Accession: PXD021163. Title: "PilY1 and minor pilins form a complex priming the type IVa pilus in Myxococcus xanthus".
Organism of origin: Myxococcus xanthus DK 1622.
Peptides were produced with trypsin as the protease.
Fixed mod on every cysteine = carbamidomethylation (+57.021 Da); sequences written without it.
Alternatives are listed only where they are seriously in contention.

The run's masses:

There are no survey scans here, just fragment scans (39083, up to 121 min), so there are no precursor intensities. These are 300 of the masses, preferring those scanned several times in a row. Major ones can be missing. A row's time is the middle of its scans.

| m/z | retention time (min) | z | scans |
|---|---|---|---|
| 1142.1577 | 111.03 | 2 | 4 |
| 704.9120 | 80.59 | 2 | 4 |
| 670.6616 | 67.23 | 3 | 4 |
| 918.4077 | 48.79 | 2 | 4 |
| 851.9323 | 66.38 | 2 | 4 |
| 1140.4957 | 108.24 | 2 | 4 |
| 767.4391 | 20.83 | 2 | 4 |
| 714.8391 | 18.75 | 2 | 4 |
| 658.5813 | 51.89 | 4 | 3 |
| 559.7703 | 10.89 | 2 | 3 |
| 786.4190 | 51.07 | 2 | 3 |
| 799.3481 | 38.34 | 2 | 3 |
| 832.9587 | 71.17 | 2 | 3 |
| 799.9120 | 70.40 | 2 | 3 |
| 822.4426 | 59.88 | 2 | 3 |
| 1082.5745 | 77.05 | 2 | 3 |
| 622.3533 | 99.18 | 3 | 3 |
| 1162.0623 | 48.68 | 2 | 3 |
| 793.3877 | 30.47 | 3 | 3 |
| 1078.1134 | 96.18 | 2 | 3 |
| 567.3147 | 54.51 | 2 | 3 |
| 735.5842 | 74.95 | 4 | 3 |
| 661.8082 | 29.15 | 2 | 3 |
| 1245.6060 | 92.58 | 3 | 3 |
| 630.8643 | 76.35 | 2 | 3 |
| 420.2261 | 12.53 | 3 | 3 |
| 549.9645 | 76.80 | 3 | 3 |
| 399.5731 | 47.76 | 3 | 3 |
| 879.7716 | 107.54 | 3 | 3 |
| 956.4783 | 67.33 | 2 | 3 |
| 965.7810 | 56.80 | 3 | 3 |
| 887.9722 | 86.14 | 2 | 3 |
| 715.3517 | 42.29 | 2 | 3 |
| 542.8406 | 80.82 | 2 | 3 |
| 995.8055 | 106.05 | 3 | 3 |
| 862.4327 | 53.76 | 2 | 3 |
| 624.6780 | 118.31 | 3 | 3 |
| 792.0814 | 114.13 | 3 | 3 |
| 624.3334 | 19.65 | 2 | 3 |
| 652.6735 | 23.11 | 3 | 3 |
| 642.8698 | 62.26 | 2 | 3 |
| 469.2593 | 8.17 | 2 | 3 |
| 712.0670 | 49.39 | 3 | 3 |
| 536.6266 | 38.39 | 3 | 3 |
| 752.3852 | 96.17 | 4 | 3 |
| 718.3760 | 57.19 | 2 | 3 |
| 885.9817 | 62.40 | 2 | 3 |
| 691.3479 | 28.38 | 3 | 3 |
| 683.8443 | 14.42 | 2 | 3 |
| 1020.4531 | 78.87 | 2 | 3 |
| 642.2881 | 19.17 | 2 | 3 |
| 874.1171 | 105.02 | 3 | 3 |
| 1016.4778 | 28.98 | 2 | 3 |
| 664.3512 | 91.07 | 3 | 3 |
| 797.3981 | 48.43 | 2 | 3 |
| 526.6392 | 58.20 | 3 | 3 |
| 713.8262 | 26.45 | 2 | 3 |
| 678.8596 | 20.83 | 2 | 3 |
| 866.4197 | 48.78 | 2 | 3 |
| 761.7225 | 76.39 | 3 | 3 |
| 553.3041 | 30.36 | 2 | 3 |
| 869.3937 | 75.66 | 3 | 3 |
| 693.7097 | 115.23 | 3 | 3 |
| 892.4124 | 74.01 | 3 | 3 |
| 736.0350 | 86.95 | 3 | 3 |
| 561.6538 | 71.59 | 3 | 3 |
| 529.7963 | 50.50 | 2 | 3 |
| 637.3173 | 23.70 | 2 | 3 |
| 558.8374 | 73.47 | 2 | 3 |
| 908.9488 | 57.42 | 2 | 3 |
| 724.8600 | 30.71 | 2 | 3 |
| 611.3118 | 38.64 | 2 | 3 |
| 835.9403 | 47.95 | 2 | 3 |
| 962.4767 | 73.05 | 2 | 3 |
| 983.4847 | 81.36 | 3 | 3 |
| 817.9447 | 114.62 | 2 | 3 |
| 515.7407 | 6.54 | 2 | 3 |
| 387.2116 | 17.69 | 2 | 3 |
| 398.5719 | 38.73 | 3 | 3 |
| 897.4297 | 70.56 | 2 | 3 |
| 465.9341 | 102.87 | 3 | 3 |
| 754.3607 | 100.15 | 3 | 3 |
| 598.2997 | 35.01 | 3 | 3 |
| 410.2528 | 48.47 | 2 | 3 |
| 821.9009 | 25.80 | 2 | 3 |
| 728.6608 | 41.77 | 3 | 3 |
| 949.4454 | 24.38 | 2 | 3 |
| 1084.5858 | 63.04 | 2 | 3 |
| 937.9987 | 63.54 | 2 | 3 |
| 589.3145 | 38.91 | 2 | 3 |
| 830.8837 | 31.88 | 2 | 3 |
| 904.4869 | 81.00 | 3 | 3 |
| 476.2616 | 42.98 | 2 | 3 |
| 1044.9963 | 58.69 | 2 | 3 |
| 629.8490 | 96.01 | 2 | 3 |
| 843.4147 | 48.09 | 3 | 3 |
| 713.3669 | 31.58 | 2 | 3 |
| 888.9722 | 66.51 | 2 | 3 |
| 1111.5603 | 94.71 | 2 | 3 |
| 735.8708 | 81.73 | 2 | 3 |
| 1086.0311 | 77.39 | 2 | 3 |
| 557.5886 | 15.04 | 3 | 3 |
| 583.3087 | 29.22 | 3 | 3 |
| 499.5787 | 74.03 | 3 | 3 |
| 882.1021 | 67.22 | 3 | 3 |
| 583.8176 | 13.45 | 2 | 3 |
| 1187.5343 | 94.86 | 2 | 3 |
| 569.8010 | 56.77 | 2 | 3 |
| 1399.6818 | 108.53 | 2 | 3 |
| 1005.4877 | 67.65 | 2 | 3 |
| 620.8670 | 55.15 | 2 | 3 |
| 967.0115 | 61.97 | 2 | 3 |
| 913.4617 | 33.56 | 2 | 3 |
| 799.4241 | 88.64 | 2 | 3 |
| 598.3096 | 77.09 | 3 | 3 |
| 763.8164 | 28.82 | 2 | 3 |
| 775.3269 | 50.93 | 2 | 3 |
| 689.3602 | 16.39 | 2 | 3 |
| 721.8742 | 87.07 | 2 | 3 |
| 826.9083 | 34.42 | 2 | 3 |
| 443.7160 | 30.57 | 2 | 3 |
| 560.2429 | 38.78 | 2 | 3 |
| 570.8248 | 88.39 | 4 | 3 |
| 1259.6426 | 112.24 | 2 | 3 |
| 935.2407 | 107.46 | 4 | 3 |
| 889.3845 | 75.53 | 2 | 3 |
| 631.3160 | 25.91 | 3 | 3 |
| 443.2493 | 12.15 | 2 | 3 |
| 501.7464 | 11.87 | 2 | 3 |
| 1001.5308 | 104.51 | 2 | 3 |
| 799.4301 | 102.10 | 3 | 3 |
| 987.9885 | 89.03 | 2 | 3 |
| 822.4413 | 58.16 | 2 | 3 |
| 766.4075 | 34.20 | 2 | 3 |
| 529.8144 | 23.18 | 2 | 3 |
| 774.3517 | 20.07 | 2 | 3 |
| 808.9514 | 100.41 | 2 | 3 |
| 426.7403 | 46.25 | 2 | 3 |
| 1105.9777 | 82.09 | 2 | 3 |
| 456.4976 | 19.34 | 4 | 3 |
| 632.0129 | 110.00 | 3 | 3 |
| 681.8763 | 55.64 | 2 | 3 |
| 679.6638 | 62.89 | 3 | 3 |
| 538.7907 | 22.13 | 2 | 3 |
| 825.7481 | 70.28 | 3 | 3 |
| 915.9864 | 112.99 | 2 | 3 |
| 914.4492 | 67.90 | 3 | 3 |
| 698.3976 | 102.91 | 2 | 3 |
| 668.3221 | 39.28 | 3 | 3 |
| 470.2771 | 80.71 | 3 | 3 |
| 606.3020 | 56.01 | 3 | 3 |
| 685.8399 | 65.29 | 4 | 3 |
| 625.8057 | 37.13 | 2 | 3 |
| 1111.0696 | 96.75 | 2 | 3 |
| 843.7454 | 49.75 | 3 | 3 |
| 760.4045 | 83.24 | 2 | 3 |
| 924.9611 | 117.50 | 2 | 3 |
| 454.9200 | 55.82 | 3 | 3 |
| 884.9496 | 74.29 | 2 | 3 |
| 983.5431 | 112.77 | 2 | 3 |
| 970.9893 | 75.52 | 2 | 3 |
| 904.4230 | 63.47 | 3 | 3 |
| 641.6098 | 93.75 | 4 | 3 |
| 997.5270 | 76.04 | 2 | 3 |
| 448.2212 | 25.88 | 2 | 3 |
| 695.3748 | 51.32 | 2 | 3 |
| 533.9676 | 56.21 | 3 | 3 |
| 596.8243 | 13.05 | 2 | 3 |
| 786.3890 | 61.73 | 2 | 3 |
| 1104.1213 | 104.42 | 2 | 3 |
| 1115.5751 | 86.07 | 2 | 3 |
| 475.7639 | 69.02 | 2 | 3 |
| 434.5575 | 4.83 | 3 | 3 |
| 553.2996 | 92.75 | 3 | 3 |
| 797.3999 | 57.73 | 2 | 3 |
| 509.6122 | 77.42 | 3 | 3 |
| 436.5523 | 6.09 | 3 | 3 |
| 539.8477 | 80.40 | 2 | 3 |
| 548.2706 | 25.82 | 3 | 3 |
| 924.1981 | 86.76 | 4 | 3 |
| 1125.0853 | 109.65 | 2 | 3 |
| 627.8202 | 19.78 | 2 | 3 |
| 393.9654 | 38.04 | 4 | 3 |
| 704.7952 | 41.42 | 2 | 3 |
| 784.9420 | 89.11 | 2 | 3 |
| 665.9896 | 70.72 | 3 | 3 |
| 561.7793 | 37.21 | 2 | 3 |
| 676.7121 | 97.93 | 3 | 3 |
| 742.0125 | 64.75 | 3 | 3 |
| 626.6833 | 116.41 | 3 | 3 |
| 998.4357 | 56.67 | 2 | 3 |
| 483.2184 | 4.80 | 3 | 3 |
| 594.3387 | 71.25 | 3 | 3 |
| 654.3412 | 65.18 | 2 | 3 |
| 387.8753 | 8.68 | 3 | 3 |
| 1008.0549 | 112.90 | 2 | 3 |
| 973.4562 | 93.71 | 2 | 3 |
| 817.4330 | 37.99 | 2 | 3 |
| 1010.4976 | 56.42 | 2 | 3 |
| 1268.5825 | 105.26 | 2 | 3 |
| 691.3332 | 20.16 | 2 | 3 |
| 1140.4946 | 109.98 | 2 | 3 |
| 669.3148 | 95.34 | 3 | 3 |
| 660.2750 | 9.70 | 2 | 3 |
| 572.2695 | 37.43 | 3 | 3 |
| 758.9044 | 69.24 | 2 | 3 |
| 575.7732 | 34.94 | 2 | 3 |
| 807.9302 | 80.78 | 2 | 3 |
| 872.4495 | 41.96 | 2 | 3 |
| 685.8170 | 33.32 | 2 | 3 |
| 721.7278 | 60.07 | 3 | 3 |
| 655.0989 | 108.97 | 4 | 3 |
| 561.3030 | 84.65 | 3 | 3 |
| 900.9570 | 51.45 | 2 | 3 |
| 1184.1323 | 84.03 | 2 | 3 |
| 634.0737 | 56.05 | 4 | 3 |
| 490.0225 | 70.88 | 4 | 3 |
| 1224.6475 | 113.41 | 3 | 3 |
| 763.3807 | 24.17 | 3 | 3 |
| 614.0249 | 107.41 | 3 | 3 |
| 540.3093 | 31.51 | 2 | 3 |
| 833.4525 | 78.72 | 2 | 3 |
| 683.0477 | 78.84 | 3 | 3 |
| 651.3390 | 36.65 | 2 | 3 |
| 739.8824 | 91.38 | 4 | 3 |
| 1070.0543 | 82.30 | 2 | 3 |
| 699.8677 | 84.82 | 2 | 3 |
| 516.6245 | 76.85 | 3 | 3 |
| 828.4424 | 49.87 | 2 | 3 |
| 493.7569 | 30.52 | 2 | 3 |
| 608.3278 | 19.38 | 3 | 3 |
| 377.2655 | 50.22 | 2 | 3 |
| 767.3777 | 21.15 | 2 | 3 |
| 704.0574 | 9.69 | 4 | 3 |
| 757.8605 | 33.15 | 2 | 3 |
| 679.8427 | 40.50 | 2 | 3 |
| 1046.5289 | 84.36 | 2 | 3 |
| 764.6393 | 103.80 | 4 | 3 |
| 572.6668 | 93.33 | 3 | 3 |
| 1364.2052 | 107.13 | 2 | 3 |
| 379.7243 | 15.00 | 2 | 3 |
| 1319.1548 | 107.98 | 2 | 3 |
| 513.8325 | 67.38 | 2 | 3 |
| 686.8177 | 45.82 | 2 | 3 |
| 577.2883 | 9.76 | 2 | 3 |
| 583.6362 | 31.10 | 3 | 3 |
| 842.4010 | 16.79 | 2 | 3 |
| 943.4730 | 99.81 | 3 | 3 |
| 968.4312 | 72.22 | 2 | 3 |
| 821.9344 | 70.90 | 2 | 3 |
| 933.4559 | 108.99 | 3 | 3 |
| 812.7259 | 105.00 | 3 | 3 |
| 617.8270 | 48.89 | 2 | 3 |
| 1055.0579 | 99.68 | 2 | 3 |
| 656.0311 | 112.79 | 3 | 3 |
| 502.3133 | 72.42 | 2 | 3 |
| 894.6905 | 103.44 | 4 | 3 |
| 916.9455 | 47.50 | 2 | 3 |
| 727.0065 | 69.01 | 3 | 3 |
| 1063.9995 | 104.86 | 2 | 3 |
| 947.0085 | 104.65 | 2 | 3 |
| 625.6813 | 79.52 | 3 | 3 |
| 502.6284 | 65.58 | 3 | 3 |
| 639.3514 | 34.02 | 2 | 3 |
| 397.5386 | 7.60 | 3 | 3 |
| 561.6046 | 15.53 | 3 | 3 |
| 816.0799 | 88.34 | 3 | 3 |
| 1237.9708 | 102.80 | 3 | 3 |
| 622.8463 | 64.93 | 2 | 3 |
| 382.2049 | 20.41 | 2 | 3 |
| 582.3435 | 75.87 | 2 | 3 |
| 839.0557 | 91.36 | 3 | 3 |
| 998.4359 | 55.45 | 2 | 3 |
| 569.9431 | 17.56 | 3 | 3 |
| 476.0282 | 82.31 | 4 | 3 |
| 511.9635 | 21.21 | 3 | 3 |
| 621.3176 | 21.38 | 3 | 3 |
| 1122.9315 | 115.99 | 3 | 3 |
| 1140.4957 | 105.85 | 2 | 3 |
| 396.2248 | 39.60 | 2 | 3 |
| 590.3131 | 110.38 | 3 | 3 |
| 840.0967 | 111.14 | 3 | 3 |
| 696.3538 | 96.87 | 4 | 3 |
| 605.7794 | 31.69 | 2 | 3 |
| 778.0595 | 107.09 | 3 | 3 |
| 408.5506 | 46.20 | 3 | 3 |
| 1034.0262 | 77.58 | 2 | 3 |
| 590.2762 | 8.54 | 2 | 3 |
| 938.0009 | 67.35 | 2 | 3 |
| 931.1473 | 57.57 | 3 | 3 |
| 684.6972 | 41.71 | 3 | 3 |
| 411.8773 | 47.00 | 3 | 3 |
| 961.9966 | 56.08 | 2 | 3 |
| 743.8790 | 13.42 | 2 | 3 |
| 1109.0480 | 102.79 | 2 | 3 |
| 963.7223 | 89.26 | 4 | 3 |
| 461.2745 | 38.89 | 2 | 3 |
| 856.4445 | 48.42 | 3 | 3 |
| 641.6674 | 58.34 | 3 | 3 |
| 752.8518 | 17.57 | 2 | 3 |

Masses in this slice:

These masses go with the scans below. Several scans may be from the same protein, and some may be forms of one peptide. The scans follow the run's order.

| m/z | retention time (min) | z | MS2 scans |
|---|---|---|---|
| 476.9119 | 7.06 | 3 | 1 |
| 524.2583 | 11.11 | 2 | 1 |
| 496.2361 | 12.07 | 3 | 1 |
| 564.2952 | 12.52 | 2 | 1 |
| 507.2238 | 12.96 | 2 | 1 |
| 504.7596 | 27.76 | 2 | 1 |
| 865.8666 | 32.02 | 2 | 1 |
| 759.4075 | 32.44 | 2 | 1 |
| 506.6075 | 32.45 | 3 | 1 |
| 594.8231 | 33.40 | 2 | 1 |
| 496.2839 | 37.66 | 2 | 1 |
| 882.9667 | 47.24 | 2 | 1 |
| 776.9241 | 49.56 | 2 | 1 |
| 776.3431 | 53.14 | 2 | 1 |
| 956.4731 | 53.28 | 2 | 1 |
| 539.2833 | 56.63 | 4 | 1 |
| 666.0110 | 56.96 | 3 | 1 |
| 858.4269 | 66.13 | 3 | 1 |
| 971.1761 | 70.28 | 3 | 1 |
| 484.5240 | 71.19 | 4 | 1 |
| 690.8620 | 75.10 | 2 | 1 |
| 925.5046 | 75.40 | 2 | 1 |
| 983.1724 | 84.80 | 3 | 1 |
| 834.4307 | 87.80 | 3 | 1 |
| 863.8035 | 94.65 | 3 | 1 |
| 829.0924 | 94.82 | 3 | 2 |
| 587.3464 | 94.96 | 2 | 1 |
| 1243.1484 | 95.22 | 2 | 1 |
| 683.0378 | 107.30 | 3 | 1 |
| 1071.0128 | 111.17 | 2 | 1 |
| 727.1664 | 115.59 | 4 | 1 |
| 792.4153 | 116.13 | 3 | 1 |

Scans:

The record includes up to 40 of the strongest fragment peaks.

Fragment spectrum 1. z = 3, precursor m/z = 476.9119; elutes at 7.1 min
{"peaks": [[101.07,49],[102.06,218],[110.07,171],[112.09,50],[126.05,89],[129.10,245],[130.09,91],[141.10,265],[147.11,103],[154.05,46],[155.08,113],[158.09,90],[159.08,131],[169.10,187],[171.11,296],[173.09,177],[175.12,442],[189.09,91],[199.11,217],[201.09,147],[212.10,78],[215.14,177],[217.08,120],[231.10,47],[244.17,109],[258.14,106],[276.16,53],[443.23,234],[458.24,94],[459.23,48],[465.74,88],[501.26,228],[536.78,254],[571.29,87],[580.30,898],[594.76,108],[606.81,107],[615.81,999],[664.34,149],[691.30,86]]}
Best match: TPASAASTGQRPER (confidence 0.99)
Explained peaks:
- 175.12: y1
- 465.74: y8^2+
- 501.26: y9^2+
- 536.78: y10^2+
- 580.30: y11^2+
- 615.81: y12^2+
- 664.34: y13^2+
- 443.23: y13^3+
- 199.11: b2
- 158.09: y1-NH3
- 571.29: y11-H2O^2+
- 606.81: y12-H2O^2+
- 171.11: a2
- 141.10: PA-CO internal
- 159.08: AS internal
- 169.10: PA internal
- 189.09: ST internal
- 101.07: imm(Q)
- 102.06: imm(E)
- 112.09: imm(R-NH3)

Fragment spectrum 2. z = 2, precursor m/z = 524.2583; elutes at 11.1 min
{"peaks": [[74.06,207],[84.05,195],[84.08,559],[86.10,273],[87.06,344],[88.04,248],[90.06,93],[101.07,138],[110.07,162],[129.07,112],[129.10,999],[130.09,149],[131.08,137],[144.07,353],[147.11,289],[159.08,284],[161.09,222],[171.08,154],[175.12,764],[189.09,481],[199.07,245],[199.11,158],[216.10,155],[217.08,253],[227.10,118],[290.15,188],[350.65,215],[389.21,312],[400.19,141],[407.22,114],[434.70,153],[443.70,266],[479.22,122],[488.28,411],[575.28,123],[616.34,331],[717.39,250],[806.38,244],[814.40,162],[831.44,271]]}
Best match: DTNTQVVDR (confidence 0.99)
Explained peaks:
- 175.12: y1
- 290.15: y2
- 389.21: y3
- 488.28: y4
- 616.34: y5
- 717.39: y6
- 831.44: y7
- 217.08: b2
- 814.40: y7-NH3
- 407.22: y7-H2O^2+
- 199.07: b2-H2O
- 88.04: a1
- 189.09: a2
- 74.06: imm(T)
- 84.05: imm(Q-NH3)
- 87.06: imm(N)
- 101.07: imm(Q)

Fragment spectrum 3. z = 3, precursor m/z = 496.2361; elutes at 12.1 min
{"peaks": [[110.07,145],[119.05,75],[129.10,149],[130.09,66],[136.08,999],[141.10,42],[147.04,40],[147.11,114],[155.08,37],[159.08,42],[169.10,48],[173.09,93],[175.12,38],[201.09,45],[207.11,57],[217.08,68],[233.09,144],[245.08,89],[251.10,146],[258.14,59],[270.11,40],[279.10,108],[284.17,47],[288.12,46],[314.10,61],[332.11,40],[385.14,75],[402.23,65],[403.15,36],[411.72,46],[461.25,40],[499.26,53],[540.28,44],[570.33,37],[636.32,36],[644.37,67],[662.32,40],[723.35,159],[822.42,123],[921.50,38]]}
Best match: YDESAVVSHSQHK (confidence 0.99)
Explained peaks:
- 147.11: y1
- 284.17: y2
- 499.26: y4
- 636.32: y5
- 723.35: y6
- 822.42: y7
- 411.72: y7^2+
- 921.50: y8
- 461.25: y8^2+
- 540.28: y10^2+
- 662.32: y12^2+
- 279.10: b2
- 129.10: y1-H2O
- 130.09: y1-NH3
- 251.10: a2
- 159.08: SA internal
- 217.08: ES internal
- 245.08: DE internal
- 258.14: SAV internal
- 270.11: ESA-H2O internal
- 288.12: ESA internal
- 314.10: DES-H2O internal
- 332.11: DES internal
- 403.15: DESA internal
- 110.07: imm(H)
- 136.08: imm(Y)

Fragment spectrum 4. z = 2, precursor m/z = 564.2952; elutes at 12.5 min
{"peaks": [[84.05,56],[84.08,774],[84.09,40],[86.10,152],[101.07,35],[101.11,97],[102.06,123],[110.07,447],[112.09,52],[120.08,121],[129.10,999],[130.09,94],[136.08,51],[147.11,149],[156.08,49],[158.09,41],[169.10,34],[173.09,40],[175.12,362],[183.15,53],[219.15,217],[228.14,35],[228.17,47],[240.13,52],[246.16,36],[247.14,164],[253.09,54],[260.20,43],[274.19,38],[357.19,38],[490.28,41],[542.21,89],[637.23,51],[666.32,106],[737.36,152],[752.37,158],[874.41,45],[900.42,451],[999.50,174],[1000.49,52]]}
Best match: KVYAAYQER (confidence 0.99)
Explained peaks:
- 175.12: y1
- 666.32: y5
- 737.36: y6
- 900.42: y7
- 999.50: y8
- 228.17: b2
- 158.09: y1-NH3
- 101.11: a1
- 84.05: imm(E-H2O)
- 84.08: imm(K-NH3)
- 101.07: imm(Q)
- 102.06: imm(E)
- 112.09: imm(R-NH3)
- 136.08: imm(Y)

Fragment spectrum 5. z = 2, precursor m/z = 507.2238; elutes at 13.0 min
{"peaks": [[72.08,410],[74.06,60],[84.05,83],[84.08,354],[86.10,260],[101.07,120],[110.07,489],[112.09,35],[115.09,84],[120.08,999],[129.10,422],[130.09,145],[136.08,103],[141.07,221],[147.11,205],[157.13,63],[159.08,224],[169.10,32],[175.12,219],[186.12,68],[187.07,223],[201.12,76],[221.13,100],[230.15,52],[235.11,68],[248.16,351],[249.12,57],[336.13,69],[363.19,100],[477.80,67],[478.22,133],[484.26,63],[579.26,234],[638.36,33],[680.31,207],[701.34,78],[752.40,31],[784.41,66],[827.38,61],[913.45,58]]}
Best match: ADFTTN(deam)DTK (confidence 0.99)
Explained peaks:
- 147.11: y1
- 248.16: y2
- 363.19: y3
- 478.22: y4
- 579.26: y5
- 680.31: y6
- 827.38: y7
- 187.07: b2
- 129.10: y1-H2O
- 130.09: y1-NH3
- 230.15: y2-H2O
- 159.08: a2
- 221.13: FT-CO internal
- 249.12: FT internal
- 74.06: imm(T)
- 84.08: imm(K-NH3)
- 120.08: imm(F)

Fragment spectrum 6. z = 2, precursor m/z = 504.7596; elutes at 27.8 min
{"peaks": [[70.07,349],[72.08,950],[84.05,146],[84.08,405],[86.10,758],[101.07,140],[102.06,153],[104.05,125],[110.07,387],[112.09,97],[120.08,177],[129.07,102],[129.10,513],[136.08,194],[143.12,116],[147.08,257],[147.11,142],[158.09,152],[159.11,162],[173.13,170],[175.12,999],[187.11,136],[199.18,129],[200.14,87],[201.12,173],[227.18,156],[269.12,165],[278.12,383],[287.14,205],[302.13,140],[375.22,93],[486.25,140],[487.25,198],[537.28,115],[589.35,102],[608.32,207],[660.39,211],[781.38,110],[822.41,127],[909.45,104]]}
Best match: VSDVASQFR (confidence 0.99)
Explained peaks:
- 175.12: y1
- 537.28: y4
- 608.32: y5
- 822.41: y7
- 909.45: y8
- 187.11: b2
- 302.13: b3
- 158.09: y1-NH3
- 159.11: a2
- 269.12: ASQ-H2O internal
- 287.14: ASQ internal
- 72.08: imm(V)
- 84.05: imm(Q-NH3)
- 101.07: imm(Q)
- 112.09: imm(R-NH3)
- 120.08: imm(F)

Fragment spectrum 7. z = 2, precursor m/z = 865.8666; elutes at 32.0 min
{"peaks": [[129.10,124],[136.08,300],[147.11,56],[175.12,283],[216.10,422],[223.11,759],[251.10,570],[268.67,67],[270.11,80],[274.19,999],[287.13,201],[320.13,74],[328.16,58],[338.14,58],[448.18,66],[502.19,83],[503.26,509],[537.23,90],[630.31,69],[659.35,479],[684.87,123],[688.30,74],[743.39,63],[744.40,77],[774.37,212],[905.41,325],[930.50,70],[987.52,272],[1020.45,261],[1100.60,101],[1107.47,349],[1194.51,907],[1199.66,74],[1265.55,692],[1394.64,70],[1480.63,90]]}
Best match: SYSQASSDMDGVGGDVR (confidence 0.99)
Explained peaks:
- 175.12: y1
- 274.19: y2
- 503.26: y5
- 659.35: y7
- 774.37: y8
- 905.41: y9
- 1020.45: y10
- 1107.47: y11
- 1194.51: y12
- 1265.55: y13
- 1480.63: y15
- 251.10: b2
- 338.14: b3
- 537.23: b5
- 688.30: y14-H2O^2+
- 320.13: b3-H2O
- 448.18: b4-H2O
- 223.11: a2
- 216.10: SQ internal
- 287.13: SQA internal
- 136.08: imm(Y)

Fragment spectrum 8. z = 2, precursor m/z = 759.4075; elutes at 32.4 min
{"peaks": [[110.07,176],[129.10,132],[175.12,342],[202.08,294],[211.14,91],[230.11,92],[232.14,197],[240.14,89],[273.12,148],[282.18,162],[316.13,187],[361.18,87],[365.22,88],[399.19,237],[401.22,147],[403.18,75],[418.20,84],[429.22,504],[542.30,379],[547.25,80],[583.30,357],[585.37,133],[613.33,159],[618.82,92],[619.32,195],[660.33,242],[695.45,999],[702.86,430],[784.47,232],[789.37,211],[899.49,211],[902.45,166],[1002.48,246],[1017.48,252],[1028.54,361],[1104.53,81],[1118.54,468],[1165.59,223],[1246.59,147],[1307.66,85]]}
Best match: LPAAHEDQAPLTVR (confidence 0.99)
Explained peaks:
- 175.12: y1
- 585.37: y5
- 784.47: y7
- 899.49: y8
- 1028.54: y9
- 1165.59: y10
- 583.30: y10^2+
- 618.82: y11^2+
- 1307.66: y12
- 702.86: y13^2+
- 211.14: b2
- 282.18: b3
- 619.32: b6
- 240.14: PAA internal
- 110.07: imm(H)
Probable second peptide in the scan: SGGAQTDLELEGEGR, charge 2, m/z 759.86; its peaks: b3 202.08, y2 232.14, b4 273.12, y3 361.18, y4 418.20, y5 547.25, y6 660.33, y7 789.37, y8 902.45, y9 1017.48, y10 1118.54, y11 1246.59

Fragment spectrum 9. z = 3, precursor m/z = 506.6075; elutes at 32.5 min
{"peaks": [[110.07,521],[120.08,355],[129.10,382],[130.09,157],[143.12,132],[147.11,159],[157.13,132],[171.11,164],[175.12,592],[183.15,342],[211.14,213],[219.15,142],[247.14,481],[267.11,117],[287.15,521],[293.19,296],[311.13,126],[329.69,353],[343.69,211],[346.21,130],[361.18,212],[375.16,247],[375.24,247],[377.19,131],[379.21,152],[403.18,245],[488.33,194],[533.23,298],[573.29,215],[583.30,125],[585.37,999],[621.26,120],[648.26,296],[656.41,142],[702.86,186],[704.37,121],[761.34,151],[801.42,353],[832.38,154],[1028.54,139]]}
The same neutral mass as scan 8, in a different charge state and at about the same time. The peaks in common include scan 8's b2, y1, y5, y9, y10^2+ and y13^2+.
Best match: LPAAHEDQAPLTVR (confidence 0.99)
Explained peaks:
- 175.12: y1
- 375.24: y3
- 585.37: y5
- 293.19: y5^2+
- 656.41: y6
- 1028.54: y9
- 583.30: y10^2+
- 702.86: y13^2+
- 211.14: b2
- 183.15: a2
- 377.19: PAAH internal
- 621.26: PAAHED internal
- 110.07: imm(H)

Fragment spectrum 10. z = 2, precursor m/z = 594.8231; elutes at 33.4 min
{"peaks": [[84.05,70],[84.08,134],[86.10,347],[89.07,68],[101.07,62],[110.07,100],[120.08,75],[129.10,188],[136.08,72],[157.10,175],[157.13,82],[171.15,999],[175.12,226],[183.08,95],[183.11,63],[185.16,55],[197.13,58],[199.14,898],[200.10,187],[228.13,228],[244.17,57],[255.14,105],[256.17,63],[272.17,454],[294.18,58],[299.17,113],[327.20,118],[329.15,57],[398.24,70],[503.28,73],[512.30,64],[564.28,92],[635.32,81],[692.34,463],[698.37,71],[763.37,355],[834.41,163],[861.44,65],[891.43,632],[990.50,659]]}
Best match: VVVGAAGAYEPR (confidence 0.99)
Explained peaks:
- 175.12: y1
- 272.17: y2
- 564.28: y4
- 635.32: y5
- 692.34: y6
- 763.37: y7
- 834.41: y8
- 891.43: y9
- 990.50: y10
- 199.14: b2
- 255.14: y2-NH3
- 171.15: a2
- 129.10: VG-CO internal
- 157.10: VG internal
- 200.10: GAA internal
- 228.13: VGA internal
- 256.17: VVG internal
- 299.17: VGAA internal
- 327.20: VVGA internal
- 84.05: imm(E-H2O)
- 136.08: imm(Y)

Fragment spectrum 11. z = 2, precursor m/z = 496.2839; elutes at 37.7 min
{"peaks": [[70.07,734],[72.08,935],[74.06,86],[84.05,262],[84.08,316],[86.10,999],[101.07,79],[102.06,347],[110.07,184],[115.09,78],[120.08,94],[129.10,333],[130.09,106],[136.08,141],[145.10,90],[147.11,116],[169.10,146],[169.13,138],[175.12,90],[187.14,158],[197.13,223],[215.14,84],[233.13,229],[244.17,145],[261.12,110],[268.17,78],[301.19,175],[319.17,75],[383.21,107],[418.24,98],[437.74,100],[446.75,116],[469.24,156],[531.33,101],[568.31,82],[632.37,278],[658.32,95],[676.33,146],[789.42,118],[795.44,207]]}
Best match: VPYTLVSGR (confidence 0.99)
Explained peaks:
- 175.12: y1
- 319.17: y3
- 418.24: y4
- 531.33: y5
- 632.37: y6
- 795.44: y7
- 446.75: y8^2+
- 197.13: b2
- 437.74: y8-H2O^2+
- 169.13: a2
- 187.14: TL-CO internal
- 215.14: TL internal
- 233.13: PY-CO internal
- 261.12: PY internal
- 70.07: imm(P)
- 72.08: imm(V)
- 74.06: imm(T)
- 86.10: imm(L/I)
- 136.08: imm(Y)

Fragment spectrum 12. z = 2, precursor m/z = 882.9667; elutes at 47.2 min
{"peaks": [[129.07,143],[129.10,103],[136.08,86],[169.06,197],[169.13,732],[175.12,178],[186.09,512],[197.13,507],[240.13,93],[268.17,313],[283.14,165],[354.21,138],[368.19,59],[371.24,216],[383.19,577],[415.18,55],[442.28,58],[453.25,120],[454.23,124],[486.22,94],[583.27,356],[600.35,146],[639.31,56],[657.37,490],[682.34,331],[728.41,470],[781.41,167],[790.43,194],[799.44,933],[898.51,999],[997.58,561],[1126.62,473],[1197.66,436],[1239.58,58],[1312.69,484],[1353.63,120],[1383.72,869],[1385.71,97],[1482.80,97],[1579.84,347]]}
Best match: GQPVADAEVVAAGGTAPVR (confidence 0.99)
Explained peaks:
- 175.12: y1
- 371.24: y3
- 442.28: y4
- 600.35: y6
- 657.37: y7
- 728.41: y8
- 799.44: y9
- 898.51: y10
- 997.58: y11
- 1126.62: y12
- 1197.66: y13
- 1312.69: y14
- 1383.72: y15
- 1482.80: y16
- 1579.84: y17
- 790.43: y17^2+
- 186.09: b2
- 283.14: b3
- 453.25: b5
- 639.31: b7
- 354.21: y3-NH3
- 169.06: b2-NH3
- 129.07: AG internal
- 169.13: PV-CO internal
- 197.13: PV internal
- 268.17: PVA internal
- 383.19: PVAD internal
- 415.18: DAEV internal
- 454.23: PVADA internal
- 583.27: PVADAE internal

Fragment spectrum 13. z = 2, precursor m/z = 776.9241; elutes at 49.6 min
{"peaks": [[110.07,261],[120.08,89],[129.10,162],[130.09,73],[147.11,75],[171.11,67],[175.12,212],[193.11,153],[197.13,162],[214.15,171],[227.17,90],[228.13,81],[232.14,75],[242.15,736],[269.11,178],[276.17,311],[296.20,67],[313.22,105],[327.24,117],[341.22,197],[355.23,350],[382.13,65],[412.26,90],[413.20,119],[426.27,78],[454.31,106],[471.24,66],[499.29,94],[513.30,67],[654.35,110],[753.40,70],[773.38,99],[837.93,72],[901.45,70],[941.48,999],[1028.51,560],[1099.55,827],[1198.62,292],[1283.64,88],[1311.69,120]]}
Best match: GAILVASPAGGQGELGR (confidence 0.99)
Explained peaks:
- 175.12: y1
- 232.14: y2
- 773.38: y8
- 941.48: y10
- 471.24: y10^2+
- 1028.51: y11
- 1099.55: y12
- 1198.62: y13
- 1311.69: y14
- 242.15: b3
- 355.23: b4
- 214.15: a3
- 327.24: a4
- 171.11: VA internal
- 227.17: IL internal

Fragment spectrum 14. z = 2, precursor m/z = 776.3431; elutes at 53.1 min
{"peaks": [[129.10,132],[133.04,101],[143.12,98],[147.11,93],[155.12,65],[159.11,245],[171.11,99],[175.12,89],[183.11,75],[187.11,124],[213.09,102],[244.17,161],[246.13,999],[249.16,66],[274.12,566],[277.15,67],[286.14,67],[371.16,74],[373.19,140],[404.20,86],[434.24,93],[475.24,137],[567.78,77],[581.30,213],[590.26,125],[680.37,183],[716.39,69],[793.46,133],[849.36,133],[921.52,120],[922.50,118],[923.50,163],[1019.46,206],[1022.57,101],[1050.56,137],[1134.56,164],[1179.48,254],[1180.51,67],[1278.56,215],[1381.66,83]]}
Best match: CIVCGLCVDACPK (confidence 0.99)
Explained peaks:
- 147.11: y1
- 244.17: y2
- 404.20: y3
- 475.24: y4
- 590.26: y5
- 849.36: y7
- 1019.46: y9
- 1278.56: y11
- 274.12: b2
- 373.19: b3
- 129.10: y1-H2O
- 133.04: a1
- 246.13: a2
Probable second peptide in the scan: VADSEEQLVFSTAR, charge 2, m/z 776.39; its peaks: b2 171.11, y1 175.12, b3 286.14, y4 434.24, y5 581.30, y6 680.37, y7 793.46, y8 921.52, y9 1050.56, y12 1381.66

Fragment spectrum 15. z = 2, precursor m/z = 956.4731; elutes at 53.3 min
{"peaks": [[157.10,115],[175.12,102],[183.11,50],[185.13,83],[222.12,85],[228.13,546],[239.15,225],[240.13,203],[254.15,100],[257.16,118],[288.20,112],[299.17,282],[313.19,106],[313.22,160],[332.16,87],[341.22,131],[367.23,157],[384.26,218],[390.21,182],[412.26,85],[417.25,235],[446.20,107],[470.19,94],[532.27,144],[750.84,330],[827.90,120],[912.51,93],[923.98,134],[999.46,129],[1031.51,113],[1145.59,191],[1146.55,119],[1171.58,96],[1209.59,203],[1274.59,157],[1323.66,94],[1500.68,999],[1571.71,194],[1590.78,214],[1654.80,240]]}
Best match: unassigned

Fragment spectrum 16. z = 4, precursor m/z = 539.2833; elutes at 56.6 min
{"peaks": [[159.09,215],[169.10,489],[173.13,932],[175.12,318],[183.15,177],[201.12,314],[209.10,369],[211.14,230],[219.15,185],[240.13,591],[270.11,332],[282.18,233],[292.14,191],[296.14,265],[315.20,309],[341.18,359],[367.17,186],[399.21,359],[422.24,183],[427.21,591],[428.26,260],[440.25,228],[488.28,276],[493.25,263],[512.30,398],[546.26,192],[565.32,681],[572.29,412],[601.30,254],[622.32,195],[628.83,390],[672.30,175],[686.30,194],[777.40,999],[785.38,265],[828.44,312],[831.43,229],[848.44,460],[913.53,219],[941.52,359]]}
Best match: LPAAPGDYLLSAHAPDHGPVR (confidence 0.99)
Explained peaks:
- 175.12: y1
- 428.26: y4
- 565.32: y5
- 777.40: y7
- 848.44: y8
- 493.25: y9^2+
- 572.29: y11^2+
- 628.83: y12^2+
- 601.30: y17^3+
- 211.14: b2
- 282.18: b3
- 622.32: b7
- 785.38: b8
- 183.15: a2
- 240.13: PAA internal
- 270.11: PGD internal
- 292.14: HGP internal
- 296.14: SAH internal
- 367.17: SAHA internal
- 546.26: PGDYL internal

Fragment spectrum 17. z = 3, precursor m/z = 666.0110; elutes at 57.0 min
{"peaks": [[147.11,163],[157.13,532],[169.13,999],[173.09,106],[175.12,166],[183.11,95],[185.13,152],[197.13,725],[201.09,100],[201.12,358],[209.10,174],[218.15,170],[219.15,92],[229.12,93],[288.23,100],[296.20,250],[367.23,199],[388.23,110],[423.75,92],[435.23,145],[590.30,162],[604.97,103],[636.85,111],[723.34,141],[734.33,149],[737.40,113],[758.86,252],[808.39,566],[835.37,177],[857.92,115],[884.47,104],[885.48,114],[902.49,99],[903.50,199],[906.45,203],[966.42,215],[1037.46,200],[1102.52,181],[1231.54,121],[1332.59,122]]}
Best match: AIPVVALTGHAMTGQSDEAK (confidence 0.99)
Explained peaks:
- 147.11: y1
- 218.15: y2
- 734.33: y7
- 835.37: y8
- 966.42: y9
- 1037.46: y10
- 1231.54: y12
- 1332.59: y13
- 723.34: y14^2+
- 758.86: y15^2+
- 808.39: y16^2+
- 857.92: y17^2+
- 906.45: y18^2+
- 185.13: b2
- 201.12: y2-NH3
- 157.13: a2
- 169.13: PV-CO internal
- 173.09: EA-CO internal
- 197.13: PV internal
- 201.09: EA internal
- 209.10: HA internal
- 296.20: PVV internal
- 367.23: PVVA internal

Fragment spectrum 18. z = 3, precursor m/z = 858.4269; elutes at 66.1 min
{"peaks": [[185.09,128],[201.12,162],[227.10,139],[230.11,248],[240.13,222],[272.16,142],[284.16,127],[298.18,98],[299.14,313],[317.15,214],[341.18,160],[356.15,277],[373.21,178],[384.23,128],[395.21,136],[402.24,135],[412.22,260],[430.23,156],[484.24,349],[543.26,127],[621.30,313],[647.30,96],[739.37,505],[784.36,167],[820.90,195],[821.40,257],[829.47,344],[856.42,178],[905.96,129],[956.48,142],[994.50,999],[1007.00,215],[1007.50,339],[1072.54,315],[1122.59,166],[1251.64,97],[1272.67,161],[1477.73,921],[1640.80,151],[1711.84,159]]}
Best match: TGASLMTTVAYPEEKPIYPEGYR (confidence 0.99)
Explained peaks:
- 395.21: y3
- 621.30: y5
- 784.36: y6
- 994.50: y8
- 1122.59: y9
- 1251.64: y10
- 1477.73: y12
- 739.37: y12^2+
- 1640.80: y13
- 820.90: y13^2+
- 1711.84: y14
- 856.42: y14^2+
- 905.96: y15^2+
- 956.48: y16^2+
- 1007.00: y17^2+
- 230.11: b3
- 317.15: b4
- 430.23: b5
- 299.14: b4-H2O
- 412.22: b5-H2O
- 543.26: b6-H2O
- 402.24: a5
- 201.12: SL internal
- 227.10: PE internal
- 272.16: ASL internal
- 356.15: PEE internal
- 373.21: TTVA internal
- 484.24: PEEK internal
- 821.40: y13^2+ iso1
- 1007.50: y17^2+ iso1

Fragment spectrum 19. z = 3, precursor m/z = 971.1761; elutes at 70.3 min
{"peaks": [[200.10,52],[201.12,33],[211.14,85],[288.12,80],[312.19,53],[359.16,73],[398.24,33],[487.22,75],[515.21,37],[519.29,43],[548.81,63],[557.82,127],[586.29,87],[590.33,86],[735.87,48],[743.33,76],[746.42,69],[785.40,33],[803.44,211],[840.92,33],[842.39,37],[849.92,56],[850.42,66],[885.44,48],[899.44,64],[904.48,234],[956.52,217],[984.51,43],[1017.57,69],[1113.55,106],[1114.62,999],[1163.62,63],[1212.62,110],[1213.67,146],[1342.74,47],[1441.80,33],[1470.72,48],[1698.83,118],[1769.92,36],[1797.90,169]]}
Best match: TGEAQVTLRPGGTSDVEVPLTGGVASISGR (confidence 0.99)
Explained peaks:
- 519.29: y5
- 590.33: y6
- 746.42: y8
- 803.44: y9
- 904.48: y10
- 1017.57: y11
- 1114.62: y12
- 557.82: y12^2+
- 1342.74: y14
- 1441.80: y15
- 1163.62: y24^2+
- 288.12: b3
- 359.16: b4
- 487.22: b5
- 586.29: b6
- 956.52: b9
- 1470.72: b15
- 735.87: b15^2+
- 785.40: b16^2+
- 1698.83: b17
- 849.92: b17^2+
- 1797.90: b18
- 548.81: y12-H2O^2+
- 840.92: b17-H2O^2+
- 200.10: AQ internal
- 201.12: VT internal
- 211.14: PL internal
- 312.19: PLT internal
- 515.21: PGGTSD internal
- 850.42: b17^2+ iso1

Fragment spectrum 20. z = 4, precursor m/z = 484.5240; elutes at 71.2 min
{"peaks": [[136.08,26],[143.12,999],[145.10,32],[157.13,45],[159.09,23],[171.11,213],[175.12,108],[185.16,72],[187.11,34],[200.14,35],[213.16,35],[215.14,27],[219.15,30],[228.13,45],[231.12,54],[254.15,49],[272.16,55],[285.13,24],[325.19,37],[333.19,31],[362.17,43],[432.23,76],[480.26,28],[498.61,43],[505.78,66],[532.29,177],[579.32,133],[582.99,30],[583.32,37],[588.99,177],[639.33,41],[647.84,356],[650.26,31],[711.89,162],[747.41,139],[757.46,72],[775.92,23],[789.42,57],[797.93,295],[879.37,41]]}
Best match: GLGITAKHFFRNLFGTR (confidence 0.99)
Explained peaks:
- 175.12: y1
- 333.19: y3
- 480.26: y4
- 505.78: y8^2+
- 579.32: y9^2+
- 647.84: y10^2+
- 432.23: y10^3+
- 711.89: y11^2+
- 747.41: y12^2+
- 498.61: y12^3+
- 797.93: y13^2+
- 532.29: y13^3+
- 588.99: y15^3+
- 171.11: b2
- 228.13: b3
- 639.33: y10-NH3^2+
- 789.42: y13-NH3^2+
- 143.12: a2
- 200.14: a3
- 215.14: IT internal
- 254.15: GIT-H2O internal
- 272.16: GIT internal
- 285.13: HF internal

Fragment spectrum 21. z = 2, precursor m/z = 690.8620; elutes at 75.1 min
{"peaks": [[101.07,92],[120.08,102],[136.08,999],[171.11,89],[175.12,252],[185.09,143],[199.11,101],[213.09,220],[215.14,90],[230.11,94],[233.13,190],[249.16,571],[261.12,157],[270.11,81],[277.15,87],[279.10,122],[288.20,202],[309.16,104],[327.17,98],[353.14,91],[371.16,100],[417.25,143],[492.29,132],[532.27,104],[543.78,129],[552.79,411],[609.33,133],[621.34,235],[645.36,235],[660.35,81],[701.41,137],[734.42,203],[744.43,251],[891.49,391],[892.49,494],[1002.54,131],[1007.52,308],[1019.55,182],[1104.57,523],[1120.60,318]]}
Best match: YPTQFVIDELR (confidence 0.99)
Explained peaks:
- 175.12: y1
- 288.20: y2
- 417.25: y3
- 532.27: y4
- 645.36: y5
- 744.43: y6
- 891.49: y7
- 1019.55: y8
- 1120.60: y9
- 609.33: y10^2+
- 261.12: b2
- 233.13: a2
- 171.11: PT-CO internal
- 199.11: PT internal
- 230.11: TQ internal
- 309.16: PTQ-H2O internal
- 327.17: PTQ internal
- 101.07: imm(Q)
- 120.08: imm(F)
- 136.08: imm(Y)

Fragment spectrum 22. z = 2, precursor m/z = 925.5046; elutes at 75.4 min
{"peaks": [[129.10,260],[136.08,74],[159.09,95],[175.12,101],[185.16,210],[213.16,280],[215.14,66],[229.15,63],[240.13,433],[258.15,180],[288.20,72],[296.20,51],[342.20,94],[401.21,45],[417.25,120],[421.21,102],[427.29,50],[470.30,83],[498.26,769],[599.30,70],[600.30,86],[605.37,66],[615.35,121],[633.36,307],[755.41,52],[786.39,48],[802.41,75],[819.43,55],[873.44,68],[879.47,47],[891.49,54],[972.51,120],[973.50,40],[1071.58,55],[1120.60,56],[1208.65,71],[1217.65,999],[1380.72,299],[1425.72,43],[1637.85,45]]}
Relative to scan 21, the neutral mass is about 469.29 Da heavier. The peaks in common include that scan's y1, y2, y3, y7 and y9.
Best match: VIEKYPTQFVIDELR (confidence 0.99)
Explained peaks:
- 175.12: y1
- 288.20: y2
- 417.25: y3
- 891.49: y7
- 1120.60: y9
- 1217.65: y10
- 1380.72: y11
- 1637.85: y13
- 819.43: y13^2+
- 213.16: b2
- 342.20: b3
- 470.30: b4
- 633.36: b5
- 615.35: b5-H2O
- 185.16: a2
- 605.37: a5
- 240.13: EK-H2O internal
- 258.15: EK internal
- 421.21: EKY internal
- 136.08: imm(Y)

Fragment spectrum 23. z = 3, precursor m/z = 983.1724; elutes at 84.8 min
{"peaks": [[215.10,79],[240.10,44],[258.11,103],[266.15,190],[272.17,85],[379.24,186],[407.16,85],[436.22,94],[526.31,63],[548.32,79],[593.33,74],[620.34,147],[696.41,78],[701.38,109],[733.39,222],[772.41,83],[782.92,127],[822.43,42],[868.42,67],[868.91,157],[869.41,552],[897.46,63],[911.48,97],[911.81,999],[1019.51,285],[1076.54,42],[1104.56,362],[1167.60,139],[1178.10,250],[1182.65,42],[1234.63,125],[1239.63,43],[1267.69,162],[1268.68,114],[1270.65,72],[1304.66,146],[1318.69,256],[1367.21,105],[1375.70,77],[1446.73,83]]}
Best match: DVPPALFGISEQEVPEAPRPMVPSTQR (confidence 0.90)
Explained peaks:
- 620.34: y11^2+
- 733.39: y13^2+
- 782.92: y14^2+
- 911.48: y16^2+
- 1019.51: y18^2+
- 1104.56: y20^2+
- 1178.10: y21^2+
- 1234.63: y22^2+
- 1318.69: y24^2+
- 1367.21: y25^2+
- 911.81: y25^3+
- 215.10: b2
- 593.33: b6
- 897.46: y8-H2O
- 266.15: PPA internal
- 379.24: PPAL internal

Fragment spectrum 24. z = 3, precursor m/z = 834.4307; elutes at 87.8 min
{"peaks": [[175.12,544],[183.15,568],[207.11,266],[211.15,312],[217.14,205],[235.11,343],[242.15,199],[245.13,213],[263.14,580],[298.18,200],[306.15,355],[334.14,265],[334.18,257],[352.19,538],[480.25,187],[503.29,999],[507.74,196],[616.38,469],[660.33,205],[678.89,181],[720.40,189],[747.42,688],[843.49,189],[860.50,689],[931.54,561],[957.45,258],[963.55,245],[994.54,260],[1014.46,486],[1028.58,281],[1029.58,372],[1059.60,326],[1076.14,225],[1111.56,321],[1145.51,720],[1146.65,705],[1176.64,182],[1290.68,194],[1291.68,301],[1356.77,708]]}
Best match: ASAHLSSM(ox)GVGMPISQALMLGATVR (confidence 0.90)
Explained peaks:
- 175.12: y1
- 503.29: y5
- 616.38: y6
- 747.42: y7
- 860.50: y8
- 931.54: y9
- 1059.60: y10
- 1356.77: y13
- 678.89: y13^2+
- 480.25: b5
- 957.45: b10
- 1014.46: b11
- 507.74: b11^2+
- 1145.51: b12
- 183.15: PI-CO internal
- 211.15: PI internal
- 217.14: LM-CO internal
- 242.15: LGA internal
- 245.13: LM internal
- 298.18: PIS internal
Probable second peptide in the scan: SAFADFGQLQAAIEAK, charge 2, m/z 833.93; its peaks: b3 306.15, y8 843.49, y10 1028.58, y12 1290.68

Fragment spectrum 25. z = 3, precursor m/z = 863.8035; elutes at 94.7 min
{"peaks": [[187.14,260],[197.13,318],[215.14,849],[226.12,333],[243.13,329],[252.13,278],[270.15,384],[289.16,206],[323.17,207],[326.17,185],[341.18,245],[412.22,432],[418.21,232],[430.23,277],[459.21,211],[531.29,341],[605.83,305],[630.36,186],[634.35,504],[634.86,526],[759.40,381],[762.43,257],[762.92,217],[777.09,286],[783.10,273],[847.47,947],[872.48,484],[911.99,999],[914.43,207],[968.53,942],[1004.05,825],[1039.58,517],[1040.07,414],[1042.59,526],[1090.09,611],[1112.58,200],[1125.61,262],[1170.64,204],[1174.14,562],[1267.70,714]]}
Best match: LEPATAALEGLVVDAEGRPLGGAQVR (confidence 0.90)
Explained peaks:
- 605.83: y12^2+
- 847.47: y17^2+
- 911.99: y18^2+
- 968.53: y19^2+
- 1004.05: y20^2+
- 1039.58: y21^2+
- 1090.09: y22^2+
- 1125.61: y23^2+
- 1174.14: y24^2+
- 783.10: y24^3+
- 243.13: b2
- 215.14: a2
- 252.13: PAT-H2O internal
- 270.15: PAT internal
- 341.18: PATA internal
- 412.22: PATAA internal

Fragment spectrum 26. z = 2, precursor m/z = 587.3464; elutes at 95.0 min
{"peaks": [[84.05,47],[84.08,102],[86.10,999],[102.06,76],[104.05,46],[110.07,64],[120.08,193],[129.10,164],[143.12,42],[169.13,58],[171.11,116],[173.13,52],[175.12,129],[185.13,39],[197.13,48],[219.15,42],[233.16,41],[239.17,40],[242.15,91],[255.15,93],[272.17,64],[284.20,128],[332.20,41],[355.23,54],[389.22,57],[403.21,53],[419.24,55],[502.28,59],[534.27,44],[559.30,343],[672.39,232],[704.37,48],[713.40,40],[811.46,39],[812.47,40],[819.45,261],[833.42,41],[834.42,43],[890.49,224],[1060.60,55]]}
Best match: LGLAFLGVMPR (confidence 0.99)
Explained peaks:
- 175.12: y1
- 272.17: y2
- 403.21: y3
- 502.28: y4
- 559.30: y5
- 672.39: y6
- 819.45: y7
- 890.49: y8
- 1060.60: y10
- 171.11: b2
- 284.20: b3
- 355.23: b4
- 255.15: y2-NH3
- 143.12: a2
- 185.13: LA internal
- 242.15: GLA internal
- 332.20: LAF internal
- 389.22: GLAF internal
- 86.10: imm(L/I)
- 104.05: imm(M)
- 120.08: imm(F)
Probable second peptide in the scan: KVGNALEVIEAVDMLR, charge 3, m/z 586.33; its peaks: y3 419.24, y4 534.27, y6 704.37, b8 811.46, y7 833.42

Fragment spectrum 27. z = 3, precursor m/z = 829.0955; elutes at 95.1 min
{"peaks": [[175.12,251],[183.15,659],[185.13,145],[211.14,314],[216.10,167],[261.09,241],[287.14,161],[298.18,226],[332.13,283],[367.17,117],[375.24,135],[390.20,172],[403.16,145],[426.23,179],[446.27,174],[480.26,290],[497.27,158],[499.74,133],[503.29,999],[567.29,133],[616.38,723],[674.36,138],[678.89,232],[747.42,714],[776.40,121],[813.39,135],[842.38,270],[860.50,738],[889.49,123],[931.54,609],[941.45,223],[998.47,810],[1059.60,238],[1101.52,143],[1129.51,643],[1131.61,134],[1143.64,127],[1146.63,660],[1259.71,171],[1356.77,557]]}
Against scan 24, this peptide measures about 16.01 Da lighter. The peaks in common include that scan's y5, y6, y7, y8, y9, y10, y13 and y13^2+. Shifted by that mass, divided by the ion's charge: that scan's b10 to 941.45, b11 to 998.47, b11^2+ to 499.74, b12 to 1129.51.
Best match: ASAHLSSMGVGMPISQALMLGATVR (confidence 0.99)
Explained peaks:
- 175.12: y1
- 375.24: y3
- 446.27: y4
- 503.29: y5
- 616.38: y6
- 747.42: y7
- 860.50: y8
- 931.54: y9
- 1059.60: y10
- 1146.63: y11
- 1259.71: y12
- 1356.77: y13
- 678.89: y13^2+
- 776.40: y23^3+
- 367.17: b4
- 480.26: b5
- 567.29: b6
- 842.38: b9
- 941.45: b10
- 998.47: b11
- 499.74: b11^2+
- 1129.51: b12
- 813.39: b17^2+
- 1101.52: a12
- 183.15: PI-CO internal
- 185.13: AL internal
- 211.14: PI internal
- 216.10: SQ internal
- 287.14: SQA internal
- 298.18: PIS internal
- 426.23: PISQ internal
- 497.27: PISQA internal

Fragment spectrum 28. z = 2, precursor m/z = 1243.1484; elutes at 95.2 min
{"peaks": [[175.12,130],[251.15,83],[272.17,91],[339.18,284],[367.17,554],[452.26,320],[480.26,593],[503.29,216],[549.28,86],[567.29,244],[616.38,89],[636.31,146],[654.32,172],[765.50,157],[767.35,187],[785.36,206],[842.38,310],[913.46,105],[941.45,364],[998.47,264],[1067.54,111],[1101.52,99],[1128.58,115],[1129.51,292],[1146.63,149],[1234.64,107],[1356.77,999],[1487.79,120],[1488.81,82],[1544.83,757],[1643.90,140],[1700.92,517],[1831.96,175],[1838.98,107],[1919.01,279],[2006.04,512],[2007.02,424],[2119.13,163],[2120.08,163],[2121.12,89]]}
The same neutral mass as scan 27, at another charge and at about the same time. Shared peaks include that scan's b10, b11, b12, y1, y5, y6, y11 and y13.
Best match: ASAHLSSMGVGMPISQALMLGATVR (confidence 0.90)
Explained peaks:
- 175.12: y1
- 503.29: y5
- 616.38: y6
- 1146.63: y11
- 1356.77: y13
- 1544.83: y15
- 1643.90: y16
- 1700.92: y17
- 1831.96: y18
- 1919.01: y19
- 2006.04: y20
- 2119.13: y21
- 1128.58: y22^2+
- 367.17: b4
- 480.26: b5
- 567.29: b6
- 654.32: b7
- 785.36: b8
- 842.38: b9
- 941.45: b10
- 998.47: b11
- 1129.51: b12
- 549.28: b6-H2O
- 636.31: b7-H2O
- 767.35: b8-H2O
- 339.18: a4
- 452.26: a5
- 913.46: a10
- 1101.52: a12
- 1234.64: parent-NH3^2+
- 251.15: HL internal

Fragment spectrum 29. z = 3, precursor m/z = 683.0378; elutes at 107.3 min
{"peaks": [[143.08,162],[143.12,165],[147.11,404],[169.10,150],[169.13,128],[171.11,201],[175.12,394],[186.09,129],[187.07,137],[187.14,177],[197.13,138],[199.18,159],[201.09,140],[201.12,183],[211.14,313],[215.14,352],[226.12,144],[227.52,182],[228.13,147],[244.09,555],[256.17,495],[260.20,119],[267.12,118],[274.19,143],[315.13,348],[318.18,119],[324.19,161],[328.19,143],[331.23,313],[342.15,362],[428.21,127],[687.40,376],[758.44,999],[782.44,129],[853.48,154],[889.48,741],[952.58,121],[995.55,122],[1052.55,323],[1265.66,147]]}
Best match: AALLANEVAAAYMAENLALK (confidence 0.99)
Explained peaks:
- 147.11: y1
- 260.20: y2
- 331.23: y3
- 687.40: y6
- 758.44: y7
- 889.48: y8
- 1052.55: y9
- 1265.66: y12
- 143.08: b2
- 256.17: b3
- 782.44: b8
- 853.48: b9
- 995.55: b11
- 143.12: VA-CO internal
- 171.11: VA internal
- 186.09: AN internal
- 201.09: AE internal
- 228.13: NL internal
- 244.09: NE internal
- 315.13: ANE internal
- 428.21: LANE internal

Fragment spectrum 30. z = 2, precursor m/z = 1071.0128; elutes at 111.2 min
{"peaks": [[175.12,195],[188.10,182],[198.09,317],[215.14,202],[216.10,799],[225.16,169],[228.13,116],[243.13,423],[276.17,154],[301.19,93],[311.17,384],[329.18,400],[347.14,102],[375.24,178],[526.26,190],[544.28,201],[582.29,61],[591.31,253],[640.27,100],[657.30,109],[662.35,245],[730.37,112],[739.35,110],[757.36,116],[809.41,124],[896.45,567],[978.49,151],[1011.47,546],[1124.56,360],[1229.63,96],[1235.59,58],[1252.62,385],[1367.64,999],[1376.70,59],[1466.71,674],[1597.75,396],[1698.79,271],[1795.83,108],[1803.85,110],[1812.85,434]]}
Best match: no reliable match

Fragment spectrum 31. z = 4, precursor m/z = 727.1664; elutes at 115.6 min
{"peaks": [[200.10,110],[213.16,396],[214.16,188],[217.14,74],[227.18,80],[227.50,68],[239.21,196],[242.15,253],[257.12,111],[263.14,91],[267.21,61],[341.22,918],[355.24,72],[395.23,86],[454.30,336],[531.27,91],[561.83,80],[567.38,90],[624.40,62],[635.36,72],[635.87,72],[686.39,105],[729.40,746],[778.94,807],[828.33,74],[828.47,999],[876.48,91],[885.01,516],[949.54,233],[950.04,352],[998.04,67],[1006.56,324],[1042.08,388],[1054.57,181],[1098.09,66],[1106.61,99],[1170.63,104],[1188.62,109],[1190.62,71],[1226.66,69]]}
Best match: LVQLLGAQANELVVSTFHSAAAQILRR (confidence 0.99)
Explained peaks:
- 561.83: y10^2+
- 635.36: y11^2+
- 729.40: y13^2+
- 778.94: y14^2+
- 828.47: y15^2+
- 885.01: y16^2+
- 949.54: y17^2+
- 1006.56: y18^2+
- 1042.08: y19^2+
- 1226.66: y23^2+
- 213.16: b2
- 341.22: b3
- 454.30: b4
- 567.38: b5
- 624.40: b6
- 998.04: y18-NH3^2+
- 200.10: AQ internal
- 214.16: QL-CO internal
- 227.18: LL internal
- 242.15: QL internal
- 257.12: GAQ internal
- 355.24: QLL internal
- 950.04: y17^2+ iso1

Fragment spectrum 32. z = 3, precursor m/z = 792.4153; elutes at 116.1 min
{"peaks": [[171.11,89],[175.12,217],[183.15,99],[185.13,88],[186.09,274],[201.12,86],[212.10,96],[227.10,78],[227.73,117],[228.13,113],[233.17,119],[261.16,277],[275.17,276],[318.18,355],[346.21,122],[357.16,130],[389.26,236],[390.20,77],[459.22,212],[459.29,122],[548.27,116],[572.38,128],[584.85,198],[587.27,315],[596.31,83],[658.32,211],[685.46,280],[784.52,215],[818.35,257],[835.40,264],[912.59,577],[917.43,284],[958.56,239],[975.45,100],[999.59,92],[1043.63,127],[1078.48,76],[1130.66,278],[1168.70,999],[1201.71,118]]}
Best match: none found
Some peaks fit a peptide that may have been co-isolated: CPVSTICVGQAASMGAVLLLAGAK, charge 3, m/z 792.08; its peaks: y3 275.17, y4 346.21, b3 357.16, y5 459.29, y6 572.38, b6 658.32, y7 685.46, b7 818.35, y10 912.59, b8 917.43, y11 1043.63, y12 1130.66

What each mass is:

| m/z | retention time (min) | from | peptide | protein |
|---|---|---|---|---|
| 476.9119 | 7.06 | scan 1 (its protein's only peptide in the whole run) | TPASAASTGQRPER | topB (rests on one peptide) |
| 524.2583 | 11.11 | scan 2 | DTNTQVVDR | nuoI |
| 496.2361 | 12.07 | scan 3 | YDESAVVSHSQHK | tdk |
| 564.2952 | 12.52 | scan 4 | KVYAAYQER | pcrA |
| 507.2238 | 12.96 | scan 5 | ADFTTN(deam)DTK | PorV/PorQ family protein (Q1DCE2) |
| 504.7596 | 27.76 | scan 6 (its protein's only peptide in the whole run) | VSDVASQFR | PCI domain-containing protein (Q1DBU9) (rests on one peptide) |
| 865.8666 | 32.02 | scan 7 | SYSQASSDMDGVGGDVR | pcrA |
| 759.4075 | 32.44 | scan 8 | LPAAHEDQAPLTVR | PDZ domain protein (Q1CXN1) |
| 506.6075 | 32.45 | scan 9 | LPAAHEDQAPLTVR | PDZ domain protein (Q1CXN1) |
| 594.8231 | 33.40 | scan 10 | VVVGAAGAYEPR | tdk |
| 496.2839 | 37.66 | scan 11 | VPYTLVSGR | pcrA |
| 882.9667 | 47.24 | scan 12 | GQPVADAEVVAAGGTAPVR | PDZ domain protein (Q1CXN1) |
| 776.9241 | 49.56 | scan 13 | GAILVASPAGGQGELGR | PDZ domain protein (Q1CXN1) |
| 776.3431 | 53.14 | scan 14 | CIVCGLCVDACPK | nuoI |
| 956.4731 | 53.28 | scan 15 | unknown | - |
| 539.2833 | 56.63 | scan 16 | LPAAPGDYLLSAHAPDHGPVR | PDZ domain protein (Q1CXN1) |
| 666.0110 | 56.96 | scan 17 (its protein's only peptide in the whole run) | AIPVVALTGHAMTGQSDEAK | Response regulator (Q1DC19) (rests on one peptide) |
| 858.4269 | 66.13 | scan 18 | TGASLMTTVAYPEEKPIYPEGYR | nuoI |
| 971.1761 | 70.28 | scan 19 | TGEAQVTLRPGGTSDVEVPLTGGVASISGR | PDZ domain protein (Q1CXN1) |
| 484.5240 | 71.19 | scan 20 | GLGITAKHFFRNLFGTR | nuoI |
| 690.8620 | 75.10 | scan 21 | YPTQFVIDELR | nuoI |
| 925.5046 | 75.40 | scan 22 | VIEKYPTQFVIDELR | nuoI |
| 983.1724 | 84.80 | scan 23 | DVPPALFGISEQEVPEAPRPMVPSTQR | pcrA |
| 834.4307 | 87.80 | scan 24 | ASAHLSSM(ox)GVGMPISQALMLGATVR | PorV/PorQ family protein (Q1DCE2) |
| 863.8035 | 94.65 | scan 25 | LEPATAALEGLVVDAEGRPLGGAQVR | PDZ domain protein (Q1CXN1) |
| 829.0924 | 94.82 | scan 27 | ASAHLSSMGVGMPISQALMLGATVR | PorV/PorQ family protein (Q1DCE2) |
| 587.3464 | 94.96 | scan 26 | LGLAFLGVMPR | non-specific protein-tyrosine kinase (Q1DDI7) |
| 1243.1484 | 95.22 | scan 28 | ASAHLSSMGVGMPISQALMLGATVR | PorV/PorQ family protein (Q1DCE2) |
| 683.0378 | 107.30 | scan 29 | AALLANEVAAAYMAENLALK | non-specific protein-tyrosine kinase (Q1DDI7) |
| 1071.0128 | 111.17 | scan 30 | unknown | - |
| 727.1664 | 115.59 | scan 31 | LVQLLGAQANELVVSTFHSAAAQILRR | pcrA |
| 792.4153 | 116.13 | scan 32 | unknown | - |

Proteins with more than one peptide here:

- Scans 2, 14, 18, 20, 21 and 22: 6 peptides of NADH-quinone oxidoreductase subunit I (nuoI, Q1D8T0). These scans cover residues 25-73 and 121-148 of its 254 residues.
- Scans 3 and 10: 2 peptides of Thymidine kinase (tdk, Q1D297). These scans cover residues 51-63 and 166-177 of its 199 residues.
- Scans 4, 7, 11, 23 and 31: 5 peptides of DNA 3'-5' helicase (pcrA, Q1DC55). These scans cover residues 79-105, 176-184, 378-386, 679-705 and 720-736 of its 783 residues.
- Scans 5, 24, 27 and 28: 2 peptides of PorV/PorQ family protein (MXAN_1424, Q1DCE2). These scans cover residues 110-134 and 202-210 of its 282 residues.
- Scans 8, 9, 12, 13, 16, 19 and 25: 6 peptides of PDZ domain protein (MXAN_6725, Q1CXN1). These scans cover residues 122-142, 271-289, 359-375, 424-449, 671-684 and 756-785 of its 949 residues.
- Scans 26 and 29: 2 peptides of non-specific protein-tyrosine kinase (MXAN_1025, Q1DDI7). These scans cover residues 154-173 and 455-465 of its 710 residues.